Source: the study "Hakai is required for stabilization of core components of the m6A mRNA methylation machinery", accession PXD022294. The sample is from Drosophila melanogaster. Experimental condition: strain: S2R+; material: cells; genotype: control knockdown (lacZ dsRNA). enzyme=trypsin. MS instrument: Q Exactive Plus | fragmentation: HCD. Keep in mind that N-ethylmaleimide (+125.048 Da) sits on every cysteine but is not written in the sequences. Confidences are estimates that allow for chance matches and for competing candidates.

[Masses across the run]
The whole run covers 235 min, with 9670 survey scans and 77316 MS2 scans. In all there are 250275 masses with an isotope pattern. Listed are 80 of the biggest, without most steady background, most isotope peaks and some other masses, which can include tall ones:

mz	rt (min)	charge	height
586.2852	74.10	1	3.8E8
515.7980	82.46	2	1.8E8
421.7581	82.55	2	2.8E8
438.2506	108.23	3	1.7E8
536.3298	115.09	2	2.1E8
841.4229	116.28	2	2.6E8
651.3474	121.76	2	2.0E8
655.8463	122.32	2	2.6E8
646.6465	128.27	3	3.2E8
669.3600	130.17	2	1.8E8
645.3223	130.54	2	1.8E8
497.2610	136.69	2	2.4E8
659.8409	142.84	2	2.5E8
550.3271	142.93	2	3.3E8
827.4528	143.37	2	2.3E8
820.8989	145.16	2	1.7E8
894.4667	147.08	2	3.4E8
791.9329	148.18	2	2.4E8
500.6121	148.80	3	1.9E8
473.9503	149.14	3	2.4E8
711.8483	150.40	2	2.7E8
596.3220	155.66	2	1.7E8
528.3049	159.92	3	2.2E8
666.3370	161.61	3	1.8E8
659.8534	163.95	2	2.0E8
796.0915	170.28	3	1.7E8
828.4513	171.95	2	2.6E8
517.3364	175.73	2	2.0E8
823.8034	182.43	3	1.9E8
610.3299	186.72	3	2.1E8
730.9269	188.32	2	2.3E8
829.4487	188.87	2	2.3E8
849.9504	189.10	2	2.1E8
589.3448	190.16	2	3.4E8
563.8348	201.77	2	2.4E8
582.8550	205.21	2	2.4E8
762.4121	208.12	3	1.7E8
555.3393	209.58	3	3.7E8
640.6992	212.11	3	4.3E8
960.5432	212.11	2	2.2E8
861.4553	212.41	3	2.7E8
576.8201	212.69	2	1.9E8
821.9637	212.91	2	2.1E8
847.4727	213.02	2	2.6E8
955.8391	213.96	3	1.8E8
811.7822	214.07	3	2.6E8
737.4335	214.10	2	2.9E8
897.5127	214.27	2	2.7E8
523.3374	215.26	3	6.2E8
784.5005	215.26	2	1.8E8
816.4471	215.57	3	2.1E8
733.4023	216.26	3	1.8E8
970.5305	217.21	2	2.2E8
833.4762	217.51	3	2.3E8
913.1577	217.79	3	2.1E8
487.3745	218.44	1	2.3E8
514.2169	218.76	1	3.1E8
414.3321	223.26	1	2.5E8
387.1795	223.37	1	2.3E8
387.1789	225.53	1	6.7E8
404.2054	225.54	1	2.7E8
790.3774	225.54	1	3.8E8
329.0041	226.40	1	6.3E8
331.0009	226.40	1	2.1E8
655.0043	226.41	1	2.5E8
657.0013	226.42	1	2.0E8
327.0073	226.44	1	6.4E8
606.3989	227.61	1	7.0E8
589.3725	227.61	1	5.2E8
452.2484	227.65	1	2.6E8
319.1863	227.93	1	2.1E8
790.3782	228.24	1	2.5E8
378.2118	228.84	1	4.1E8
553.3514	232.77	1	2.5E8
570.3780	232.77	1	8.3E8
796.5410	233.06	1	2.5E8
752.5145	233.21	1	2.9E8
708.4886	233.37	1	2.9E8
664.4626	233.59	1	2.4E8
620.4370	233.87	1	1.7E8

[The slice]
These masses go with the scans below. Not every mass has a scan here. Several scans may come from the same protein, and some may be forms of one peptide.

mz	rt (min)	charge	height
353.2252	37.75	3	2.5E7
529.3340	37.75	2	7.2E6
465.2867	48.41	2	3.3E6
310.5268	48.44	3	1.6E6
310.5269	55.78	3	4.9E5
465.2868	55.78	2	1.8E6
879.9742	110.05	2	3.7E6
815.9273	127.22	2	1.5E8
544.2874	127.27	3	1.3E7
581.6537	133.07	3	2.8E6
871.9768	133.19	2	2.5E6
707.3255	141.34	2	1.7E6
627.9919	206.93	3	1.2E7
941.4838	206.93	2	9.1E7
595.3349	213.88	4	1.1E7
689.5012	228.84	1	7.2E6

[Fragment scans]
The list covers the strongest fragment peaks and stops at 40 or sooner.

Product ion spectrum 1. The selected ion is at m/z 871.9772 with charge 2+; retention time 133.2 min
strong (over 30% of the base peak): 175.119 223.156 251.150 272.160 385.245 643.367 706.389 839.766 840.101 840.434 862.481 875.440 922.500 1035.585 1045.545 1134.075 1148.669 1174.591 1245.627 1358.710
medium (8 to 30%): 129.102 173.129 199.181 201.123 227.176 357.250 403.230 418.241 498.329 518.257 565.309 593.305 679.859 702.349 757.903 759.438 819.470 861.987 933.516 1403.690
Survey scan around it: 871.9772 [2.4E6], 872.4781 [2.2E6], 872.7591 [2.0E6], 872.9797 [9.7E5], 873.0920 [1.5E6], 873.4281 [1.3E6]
Assigned peaks:
ion	m/z
y7	875.440
y9 +GI	1045.545
y10 +E	1174.591
y11 +A	1245.627
y12 +I	1358.710
y12++	679.859
b2 +TV	201.123
b3 +A	272.160
b4 +I	385.245
b5 +I	498.329
y1-H2O	129.102
a2	173.129
a4	357.250
Top hit: TVAIIAEGIPENMTRK
Confidence: 90%
Source protein: ATP-citrate synthase (Acly, Q7KN85)

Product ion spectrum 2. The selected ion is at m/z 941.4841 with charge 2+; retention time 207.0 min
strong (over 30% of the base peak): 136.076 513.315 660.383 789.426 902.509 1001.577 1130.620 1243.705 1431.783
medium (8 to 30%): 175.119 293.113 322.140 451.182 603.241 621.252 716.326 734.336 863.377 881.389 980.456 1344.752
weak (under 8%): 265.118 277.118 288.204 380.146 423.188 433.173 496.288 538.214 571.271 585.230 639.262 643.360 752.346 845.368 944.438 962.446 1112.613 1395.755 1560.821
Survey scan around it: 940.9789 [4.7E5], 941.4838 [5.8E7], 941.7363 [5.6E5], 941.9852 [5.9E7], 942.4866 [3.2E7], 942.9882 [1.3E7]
Assigned peaks:
ion	m/z
y1 +R	175.119
y2 +I	288.204
y4 +PQ	513.315
y5 +F	660.383
y6 +E	789.426
y7 +L	902.509
y8 +V	1001.577
y9 +E	1130.620
y10 +L	1243.705
y11 +T	1344.752
y12 +S	1431.783
y13 +E	1560.821
b3 +SAY	322.140
b4 +E	451.182
b5 +S	538.214
b6 +T	639.262
b7 +L	752.346
b8 +E	881.389
b9 +V	980.456
y4-NH3	496.288
y5-NH3	643.360
y9-H2O	1112.613
b4-H2O	433.173
b6-H2O	621.252
b7-H2O	734.336
b8-H2O	863.377
b9-H2O	962.446
a4	423.188
int. YE-CO	265.118
int. EF	277.118
int. YE	293.113
int. YES	380.146
Imm-Y	136.076
Top hit: SAYESTLEVLEFPQIR
Confidence: 99%
Source protein: ATP-citrate synthase (Acly, Q7KN85)

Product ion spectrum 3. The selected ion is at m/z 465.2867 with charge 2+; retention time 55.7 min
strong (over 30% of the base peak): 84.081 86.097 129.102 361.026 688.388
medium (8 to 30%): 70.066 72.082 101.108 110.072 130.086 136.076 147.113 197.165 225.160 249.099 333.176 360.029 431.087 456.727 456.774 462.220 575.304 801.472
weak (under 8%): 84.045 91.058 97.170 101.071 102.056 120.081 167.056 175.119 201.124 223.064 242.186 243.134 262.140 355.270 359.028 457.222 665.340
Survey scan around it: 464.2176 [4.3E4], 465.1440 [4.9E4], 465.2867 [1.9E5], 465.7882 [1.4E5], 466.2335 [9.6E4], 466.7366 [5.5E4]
Assigned peaks:
ion	m/z
y1 +K	147.113
y2 +D	262.140
y3 +A	333.176
y4 +E	462.220
y5 +I	575.304
y6 +I	688.388
y7 +L	801.472
b2 +KL	242.186
b3 +I	355.270
y1-H2O	129.102
y1-NH3	130.086
b2-NH3	225.160
a1	101.108
p-NH3++	456.774
Imm-E-H2O	84.045
Imm-K-NH3	84.081
Imm-L/I	86.097
Imm-E	102.056
Top hit: KLIIEADK
Confidence: 99%
Source protein: ATP-citrate synthase (Acly, Q7KN85)

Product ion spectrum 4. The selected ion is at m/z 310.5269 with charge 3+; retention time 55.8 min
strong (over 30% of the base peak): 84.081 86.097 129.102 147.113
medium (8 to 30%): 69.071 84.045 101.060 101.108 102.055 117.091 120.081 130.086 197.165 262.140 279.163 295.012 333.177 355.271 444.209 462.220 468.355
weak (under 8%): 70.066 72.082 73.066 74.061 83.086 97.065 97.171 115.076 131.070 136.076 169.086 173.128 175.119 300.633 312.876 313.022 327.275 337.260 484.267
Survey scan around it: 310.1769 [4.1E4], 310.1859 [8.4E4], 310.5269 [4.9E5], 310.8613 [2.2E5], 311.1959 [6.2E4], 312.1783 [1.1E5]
The same neutral mass as scan 3, in a different charge state and at about the same time. Shared peaks include that scan's b3, y1, y2, y3 and y4.
Assigned peaks:
ion	m/z
y1 +K	147.113
y1++	74.061
y2 +D	262.140
y3 +A	333.177
y4 +E	462.220
b3 +KLI	355.271
b4 +I	468.355
y1-H2O	129.102
y1-NH3	130.086
y4-H2O	444.209
b3-H2O	337.260
a1	101.108
a3	327.275
Imm-E-H2O	84.045
Imm-K-NH3	84.081
Imm-L/I	86.097
Imm-E	102.055
Top hit: KLIIEADK
Confidence: 99%
Source protein: ATP-citrate synthase (Acly, Q7KN85)

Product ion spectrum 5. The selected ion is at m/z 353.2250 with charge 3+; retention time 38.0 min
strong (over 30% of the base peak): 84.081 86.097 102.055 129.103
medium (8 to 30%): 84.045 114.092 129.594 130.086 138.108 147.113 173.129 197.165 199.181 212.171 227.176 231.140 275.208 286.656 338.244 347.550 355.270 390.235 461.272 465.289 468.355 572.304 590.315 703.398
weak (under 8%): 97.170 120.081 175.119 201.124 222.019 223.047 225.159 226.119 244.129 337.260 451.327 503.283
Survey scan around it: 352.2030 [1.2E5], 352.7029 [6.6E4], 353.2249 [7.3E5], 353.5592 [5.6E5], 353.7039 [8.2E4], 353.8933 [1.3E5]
Against scan 4, the neutral mass is about 128.09 Da heavier. Shared peaks include that scan's b3, b4 and y1. Shifted by that mass, divided by the ion's charge: scan 4's y1++ to 138.108 (y2++ here), y2 to 390.235 (y3 here), y3 to 461.272 (y4 here), y4 to 590.315 (y5 here).
Assigned peaks:
ion	m/z
y1 +K	147.113
y2 +K	275.208
y2++	138.108
y3 +D	390.235
y4 +A	461.272
y4++	231.140
y5 +E	590.315
y6 +I	703.398
y8++ +LI	465.289
b3 +KLI	355.270
b4 +I	468.355
y1-H2O	129.103
y1-NH3	130.086
y2-NH3++	129.594
y5-H2O	572.304
y5-H2O++	286.656
b2-NH3	225.159
b3-H2O	337.260
b3-NH3	338.244
b4-NH3	451.327
p-NH3+++	347.550
int. LI-CO	199.181
int. LI	227.176
int. DK	244.129
Imm-E-H2O	84.045
Imm-K-NH3	84.081
Imm-L/I	86.097
Imm-E	102.055
Top hit: KLIIEADKK
Confidence: 99%
Source protein: ATP-citrate synthase (Acly, Q7KN85)

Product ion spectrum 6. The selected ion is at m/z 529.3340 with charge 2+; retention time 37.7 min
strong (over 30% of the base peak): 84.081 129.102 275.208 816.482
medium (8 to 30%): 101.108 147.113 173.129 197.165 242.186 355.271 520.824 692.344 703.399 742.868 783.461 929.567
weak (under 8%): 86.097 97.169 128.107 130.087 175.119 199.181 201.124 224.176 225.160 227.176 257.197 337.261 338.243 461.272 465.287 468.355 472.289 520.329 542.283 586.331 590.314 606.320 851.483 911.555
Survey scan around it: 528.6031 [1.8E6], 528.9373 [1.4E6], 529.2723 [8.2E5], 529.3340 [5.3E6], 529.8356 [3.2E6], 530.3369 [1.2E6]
Same neutral mass as scan 5, at another charge and at about the same time. The peaks in common include that scan's b3, b4, y1, y2, y4, y5, y6 and y8++.
Assigned peaks:
ion	m/z
y1 +K	147.113
y2 +K	275.208
y4 +AD	461.272
y5 +E	590.314
y6 +I	703.399
y7 +I	816.482
y8 +L	929.567
y8++	465.287
b2 +KL	242.186
b3 +I	355.271
b4 +I	468.355
b7 +EAD	783.461
b8 +K	911.555
y1-H2O	129.102
y1-NH3	130.087
y2-H2O	257.197
b2-H2O	224.176
b2-NH3	225.160
b3-H2O	337.261
b3-NH3	338.243
a1	101.108
p-H2O++	520.329
p-NH3++	520.824
int. LI-CO	199.181
int. LI	227.176
Imm-K-NH3	84.081
Imm-L/I	86.097
Top hit: KLIIEADKK
Confidence: 99%
Source protein: ATP-citrate synthase (Acly, Q7KN85)

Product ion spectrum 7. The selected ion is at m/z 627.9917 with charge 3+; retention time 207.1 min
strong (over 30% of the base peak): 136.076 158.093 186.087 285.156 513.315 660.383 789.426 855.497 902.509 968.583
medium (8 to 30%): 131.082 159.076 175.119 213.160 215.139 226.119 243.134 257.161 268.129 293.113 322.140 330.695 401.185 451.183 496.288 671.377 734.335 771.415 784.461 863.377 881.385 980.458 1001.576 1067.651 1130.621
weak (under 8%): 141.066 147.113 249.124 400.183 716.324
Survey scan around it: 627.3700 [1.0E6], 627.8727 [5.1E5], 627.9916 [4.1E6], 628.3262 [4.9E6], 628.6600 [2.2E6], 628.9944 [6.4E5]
The same neutral mass as scan 2, at another charge and at about the same time. Recurring here: scan 2's b9, y1, y4, y5, y6, y7, y8 and y9.
Assigned peaks:
ion	m/z
y1 +R	175.119
y4 +PQI	513.315
y4++	257.161
y5 +F	660.383
y5++	330.695
y6 +E	789.426
y7 +L	902.509
y8 +V	1001.576
y9 +E	1130.621
b2 +SA	159.076
b3 +Y	322.140
b4 +E	451.183
b8	881.385
b9 +V	980.458
y1-NH3	158.093
y4-NH3	496.288
y6-H2O	771.415
b2-H2O	141.066
b7-H2O	734.335
b8-H2O	863.377
a2	131.082
int. VL	213.160
int. TL	215.139
int. PQ	226.119
int. LE	243.134
int. YE	293.113
Imm-Y	136.076
Top hit: SAYESTLEVLEFPQIR
Confidence: 99%
Source protein: ATP-citrate synthase (Acly, Q7KN85)
Probably co-isolated: NAVLAIFTIYK (2+, m/z 626.87): y1 147.113, b2 186.087, b3 285.156, y5 671.377, y6 784.461, y7 855.497, y8 968.583, y9 1067.651

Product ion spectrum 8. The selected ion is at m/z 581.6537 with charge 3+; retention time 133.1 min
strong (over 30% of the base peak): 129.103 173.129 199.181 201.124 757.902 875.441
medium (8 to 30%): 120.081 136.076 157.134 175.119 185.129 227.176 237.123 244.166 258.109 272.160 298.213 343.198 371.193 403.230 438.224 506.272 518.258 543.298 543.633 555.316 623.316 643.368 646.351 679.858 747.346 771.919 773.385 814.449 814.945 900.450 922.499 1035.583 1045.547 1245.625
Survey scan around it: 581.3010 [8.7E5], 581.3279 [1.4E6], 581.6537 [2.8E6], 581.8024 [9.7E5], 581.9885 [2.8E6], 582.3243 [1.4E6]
The same neutral mass as scan 1, at another charge and at about the same time. Recurring here: scan 1's b2, b3, y7, y9, y11 and y12++.
Assigned peaks:
ion	m/z
y7	875.441
y7++	438.224
y9 +GI	1045.547
y11 +AE	1245.625
y11++	623.316
y12++ +I	679.858
y14++ +AI	771.919
b2 +TV	201.124
b3 +A	272.160
y1-H2O	129.103
a2	173.129
a3	244.166
int. AI-CO	157.134
int. AI	185.129
int. II-CO	199.181
int. II	227.176
int. AEG	258.109
int. AII	298.213
int. IAEG	371.193
Top hit: TVAIIAEGIPENMTRK
Confidence: 90%
Source protein: ATP-citrate synthase (Acly, Q7KN85)

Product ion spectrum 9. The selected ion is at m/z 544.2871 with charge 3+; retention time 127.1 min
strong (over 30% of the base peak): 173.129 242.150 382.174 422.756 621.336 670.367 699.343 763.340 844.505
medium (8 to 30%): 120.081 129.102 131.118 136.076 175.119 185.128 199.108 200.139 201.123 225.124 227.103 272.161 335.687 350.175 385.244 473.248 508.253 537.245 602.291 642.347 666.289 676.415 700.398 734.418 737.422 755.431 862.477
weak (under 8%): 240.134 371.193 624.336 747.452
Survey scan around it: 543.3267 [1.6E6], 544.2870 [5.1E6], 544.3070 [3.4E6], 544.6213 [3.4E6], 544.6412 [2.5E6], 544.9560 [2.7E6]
Relative to scan 8, the neutral mass is about 112.10 Da lighter. The peaks in common include scan 8's b2 and b3. Shifted by that mass, divided by the ion's charge: scan 8's y7 to 763.340 (y6 here), y7++ to 382.174 (y6++ here).
Assigned peaks:
ion	m/z
y1 +R	175.119
y4 +NM[+15.9949]T	537.245
y5 +E	666.289
y6 +P	763.340
y6++	382.174
b2 +TV	201.123
b3 +A	272.161
b4 +I	385.244
b8	755.431
y4-CH4SO	473.248
y5-CH4SO	602.291
y6-CH4SO	699.343
y6-CH4SO++	350.175
b8-H2O	737.422
a2	173.129
int. IAEG	371.193
Top hit: TVAIIAEGIPENM[+15.9949]TR
Confidence: 99%
Source protein: ATP-citrate synthase (Acly, Q7KN85)
Probably co-isolated: HIEQLIQVPAAHFK (3+, m/z 544.31): b4 508.253, b5 621.336, y6 670.367, b6 734.418, b7 862.477

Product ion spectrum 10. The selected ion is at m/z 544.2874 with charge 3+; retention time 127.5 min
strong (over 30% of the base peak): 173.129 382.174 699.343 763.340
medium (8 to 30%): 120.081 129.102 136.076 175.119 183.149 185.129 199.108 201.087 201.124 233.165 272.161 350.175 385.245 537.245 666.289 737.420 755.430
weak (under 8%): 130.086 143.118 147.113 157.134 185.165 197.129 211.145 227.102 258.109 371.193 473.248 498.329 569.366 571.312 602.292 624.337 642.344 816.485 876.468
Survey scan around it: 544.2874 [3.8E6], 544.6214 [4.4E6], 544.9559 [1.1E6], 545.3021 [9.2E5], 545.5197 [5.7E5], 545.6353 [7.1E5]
Same precursor as scan 9 and at about the same time. Recurring here: that scan's b3, b4, b8, y1, y4, y5, y6 and y6++.
Assigned peaks:
ion	m/z
y1 +R	175.119
y4 +NM[+15.9949]T	537.245
y5 +E	666.289
y6 +P	763.340
y6++	382.174
b2 +TV	201.124
b3 +A	272.161
b4 +I	385.245
b5 +I	498.329
b6 +A	569.366
b8 +EG	755.430
y4-CH4SO	473.248
y5-CH4SO	602.292
y6-CH4SO	699.343
y6-CH4SO++	350.175
b8-H2O	737.420
a2	173.129
int. AI-CO	157.134
int. IP-CO	183.149
int. AI	185.129
int. PE-CO	199.108
int. AE	201.087
int. IP	211.145
int. PE	227.102
int. AEG	258.109
int. IAEG	371.193
Top hit: TVAIIAEGIPENM[+15.9949]TR
Confidence: 99%
Source protein: ATP-citrate synthase (Acly, Q7KN85)

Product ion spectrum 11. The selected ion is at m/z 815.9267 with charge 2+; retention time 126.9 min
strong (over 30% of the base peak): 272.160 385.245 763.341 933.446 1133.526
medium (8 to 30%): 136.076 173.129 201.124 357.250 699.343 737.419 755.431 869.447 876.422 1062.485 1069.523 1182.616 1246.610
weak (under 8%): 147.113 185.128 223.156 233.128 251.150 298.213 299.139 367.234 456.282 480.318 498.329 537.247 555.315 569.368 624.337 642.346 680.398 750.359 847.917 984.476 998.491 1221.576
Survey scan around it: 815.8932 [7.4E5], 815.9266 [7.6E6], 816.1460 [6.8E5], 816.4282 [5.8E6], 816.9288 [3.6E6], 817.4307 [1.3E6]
Same neutral mass as scan 9, in a different charge state and at about the same time. The peaks in common include that scan's b2, b3, b4, b8, y4 and y6.
Assigned peaks:
ion	m/z
y4	537.247
y6 +PE	763.341
y7 +I	876.422
y8 +G	933.446
y9 +E	1062.485
y10 +A	1133.526
y11 +I	1246.610
b2 +TV	201.124
b3 +A	272.160
b4 +I	385.245
b5 +I	498.329
b6 +A	569.368
b8 +EG	755.431
y6-CH4SO	699.343
y8-CH4SO	869.447
y9-CH4SO	998.491
y10-CH4SO	1069.523
y11-CH4SO	1182.616
b4-H2O	367.234
b5-H2O	480.318
b7-H2O	680.398
b8-H2O	737.419
a2	173.129
a4	357.250
int. AI	185.128
int. AII	298.213
Top hit: TVAIIAEGIPENM[+15.9949]TR
Confidence: 99%
Source protein: ATP-citrate synthase (Acly, Q7KN85)

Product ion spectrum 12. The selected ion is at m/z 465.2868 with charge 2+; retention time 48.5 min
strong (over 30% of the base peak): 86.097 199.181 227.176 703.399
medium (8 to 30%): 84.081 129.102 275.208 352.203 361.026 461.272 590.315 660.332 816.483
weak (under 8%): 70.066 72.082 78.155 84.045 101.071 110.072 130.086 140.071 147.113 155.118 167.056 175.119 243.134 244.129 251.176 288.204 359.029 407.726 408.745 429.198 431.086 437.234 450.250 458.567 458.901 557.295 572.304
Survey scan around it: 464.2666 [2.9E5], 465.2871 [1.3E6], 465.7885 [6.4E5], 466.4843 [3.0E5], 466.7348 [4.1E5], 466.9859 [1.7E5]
Compared with scan 5, the neutral mass is about 128.09 Da lighter. Shared peaks include scan 5's y1, y2, y4, y5 and y6. Shifted by that mass: that scan's b3 to 227.176 (b2 here).
Assigned peaks:
ion	m/z
y1 +K	147.113
y2 +K	275.208
y4 +AD	461.272
y5 +E	590.315
y6 +I	703.399
y6++	352.203
y7 +I	816.483
y7++	408.745
b2 +LI	227.176
y1-H2O	129.102
y1-NH3	130.086
y5-H2O	572.304
a2	199.181
int. IE	243.134
int. DK	244.129
int. IEAD	429.198
Imm-E-H2O	84.045
Imm-K-NH3	84.081
Imm-L/I	86.097
Top hit: LIIEADKK
Confidence: 99%
Source protein: ATP-citrate synthase (Acly, Q7KN85)

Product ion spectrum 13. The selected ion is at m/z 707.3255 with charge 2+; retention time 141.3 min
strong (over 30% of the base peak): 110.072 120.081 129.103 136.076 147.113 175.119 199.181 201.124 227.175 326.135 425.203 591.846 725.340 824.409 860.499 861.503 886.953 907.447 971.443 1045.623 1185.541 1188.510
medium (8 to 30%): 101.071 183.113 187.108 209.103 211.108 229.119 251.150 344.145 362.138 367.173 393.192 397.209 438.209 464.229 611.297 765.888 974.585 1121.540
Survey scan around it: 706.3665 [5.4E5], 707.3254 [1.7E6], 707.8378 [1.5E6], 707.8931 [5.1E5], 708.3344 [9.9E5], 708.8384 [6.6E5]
Assigned peaks:
ion	m/z
y1 +R	175.119
y3 +SM	393.192
y4 +A	464.229
y5 +F	611.297
y6 +N	725.340
y7 +V	824.409
y8 +M[+15.9949]	971.443
y10 +DV	1185.541
b2 +EV	229.119
b3 +D	344.145
y8-CH4SO	907.447
y10-CH4SO	1121.540
b2-H2O	211.108
b3-H2O	326.135
b4-H2O	425.203
a2	201.124
int. DVM[+15.9949]	362.138
Imm-F	120.081
Top hit: EVDVM[+15.9949]VNFASMR
Confidence: 99%
Source protein: ATP-citrate synthase (Acly, Q7KN85)

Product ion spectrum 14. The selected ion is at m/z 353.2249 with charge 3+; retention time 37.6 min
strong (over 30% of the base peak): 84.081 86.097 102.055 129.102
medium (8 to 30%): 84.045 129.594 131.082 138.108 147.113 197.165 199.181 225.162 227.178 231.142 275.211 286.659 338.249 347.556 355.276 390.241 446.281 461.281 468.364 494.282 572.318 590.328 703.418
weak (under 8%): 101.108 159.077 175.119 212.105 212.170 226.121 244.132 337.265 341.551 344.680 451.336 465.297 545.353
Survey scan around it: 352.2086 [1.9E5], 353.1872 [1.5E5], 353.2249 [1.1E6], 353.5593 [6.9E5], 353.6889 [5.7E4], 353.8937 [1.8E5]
Same precursor as scan 5 and at about the same time. Recurring here: scan 5's y1, y2, y2++, y3, y4, y4++, y5 and y8++.
Assigned peaks:
ion	m/z
y1 +K	147.113
y2 +K	275.211
y2++	138.108
y3 +D	390.241
y4 +A	461.281
y4++	231.142
y5 +E	590.328
y6 +I	703.418
y8++ +LI	465.297
b3 +KLI	355.276
b4 +I	468.364
y1-H2O	129.102
y2-NH3++	129.594
y5-H2O	572.318
y5-H2O++	286.659
b2-NH3	225.162
b3-H2O	337.265
b3-NH3	338.249
b4-NH3	451.336
a1	101.108
p-NH3+++	347.556
int. LI-CO	199.181
int. LI	227.178
int. DK	244.132
Imm-E-H2O	84.045
Imm-K-NH3	84.081
Imm-L/I	86.097
Imm-E	102.055
Top hit: KLIIEADKK
Confidence: 99%
Source protein: ATP-citrate synthase (Acly, Q7KN85)

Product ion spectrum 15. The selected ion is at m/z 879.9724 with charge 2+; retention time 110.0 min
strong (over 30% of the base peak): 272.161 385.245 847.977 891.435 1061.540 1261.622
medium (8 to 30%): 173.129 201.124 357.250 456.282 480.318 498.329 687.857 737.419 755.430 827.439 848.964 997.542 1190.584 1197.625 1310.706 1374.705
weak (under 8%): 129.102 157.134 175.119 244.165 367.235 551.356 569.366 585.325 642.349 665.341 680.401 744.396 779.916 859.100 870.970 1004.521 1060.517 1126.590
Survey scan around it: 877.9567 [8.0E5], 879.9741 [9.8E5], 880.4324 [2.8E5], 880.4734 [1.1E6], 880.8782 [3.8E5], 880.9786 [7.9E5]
Against scan 1, this peptide measures about 15.99 Da heavier. Shared peaks include that scan's b2, b3, b4 and b5. Shifted by that mass: scan 1's y7 to 891.435, y9 to 1061.540, y10 to 1190.584, y11 to 1261.622, y12 to 1374.705.
Assigned peaks:
ion	m/z
y5	665.341
y7 +PE	891.435
y8 +I	1004.521
y9 +G	1061.540
y10 +E	1190.584
y11 +A	1261.622
y12 +I	1374.705
y12++	687.857
y13++ +I	744.396
y14++ +A	779.916
b2 +TV	201.124
b3 +A	272.161
b4 +I	385.245
b5 +I	498.329
b6 +A	569.366
b8 +EG	755.430
y1-H2O	129.102
y7-CH4SO	827.439
y9-CH4SO	997.542
y10-CH4SO	1126.590
y11-CH4SO	1197.625
y12-CH4SO	1310.706
b4-H2O	367.235
b5-H2O	480.318
b6-H2O	551.356
b7-H2O	680.401
b8-H2O	737.419
a2	173.129
a3	244.165
a4	357.250
p-CH4SO++	847.977
p-H2O++	870.970
Top hit: TVAIIAEGIPENM[+15.9949]TRK
Confidence: 99%
Source protein: ATP-citrate synthase (Acly, Q7KN85)

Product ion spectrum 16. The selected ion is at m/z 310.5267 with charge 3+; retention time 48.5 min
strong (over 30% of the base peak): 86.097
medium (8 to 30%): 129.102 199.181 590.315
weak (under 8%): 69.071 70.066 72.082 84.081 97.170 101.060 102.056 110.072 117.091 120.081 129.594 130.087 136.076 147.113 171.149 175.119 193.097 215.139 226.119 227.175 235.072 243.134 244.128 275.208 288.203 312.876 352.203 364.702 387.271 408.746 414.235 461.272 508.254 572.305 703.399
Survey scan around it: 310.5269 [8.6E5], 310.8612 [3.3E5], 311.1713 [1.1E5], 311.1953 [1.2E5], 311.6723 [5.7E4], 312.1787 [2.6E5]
Same neutral mass as scan 12, at another charge and at about the same time. Shared peaks include scan 12's b2, y1, y2, y4, y5, y6, y6++ and y7++.
Assigned peaks:
ion	m/z
y1 +K	147.113
y2 +K	275.208
y4 +AD	461.272
y5 +E	590.315
y6 +I	703.399
y6++	352.203
y7++ +I	408.746
b2 +LI	227.175
y1-H2O	129.102
y1-NH3	130.087
y2-NH3++	129.594
y5-H2O	572.305
a2	199.181
int. IE-CO	215.139
int. IE	243.134
int. DK	244.128
Imm-K-NH3	84.081
Imm-L/I	86.097
Imm-E	102.056
Top hit: LIIEADKK
Confidence: 99%
Source protein: ATP-citrate synthase (Acly, Q7KN85)

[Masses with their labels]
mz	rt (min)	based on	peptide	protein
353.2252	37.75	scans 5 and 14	KLIIEADKK	Acly
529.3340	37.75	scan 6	KLIIEADKK	Acly
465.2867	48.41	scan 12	LIIEADKK	Acly
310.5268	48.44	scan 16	LIIEADKK	Acly
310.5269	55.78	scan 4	KLIIEADK	Acly
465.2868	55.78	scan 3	KLIIEADK	Acly
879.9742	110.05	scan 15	TVAIIAEGIPENM[+15.9949]TRK	Acly
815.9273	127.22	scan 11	TVAIIAEGIPENM[+15.9949]TR	Acly
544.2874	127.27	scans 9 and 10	TVAIIAEGIPENM[+15.9949]TR	Acly
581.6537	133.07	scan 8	TVAIIAEGIPENMTRK	Acly
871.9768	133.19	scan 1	TVAIIAEGIPENMTRK	Acly
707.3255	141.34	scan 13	EVDVM[+15.9949]VNFASMR	Acly
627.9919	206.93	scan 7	SAYESTLEVLEFPQIR	Acly
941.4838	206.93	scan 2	SAYESTLEVLEFPQIR	Acly
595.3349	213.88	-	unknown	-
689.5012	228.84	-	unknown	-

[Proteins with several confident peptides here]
- Scans 1, 2, 3, 4, 5, 6, 7, 8, 9, 10, 11, 12, 13, 14, 15 and 16: 7 peptides of ATP-citrate synthase (Acly, Q7KN85). These scans cover residues 577-628 of its 1112 residues.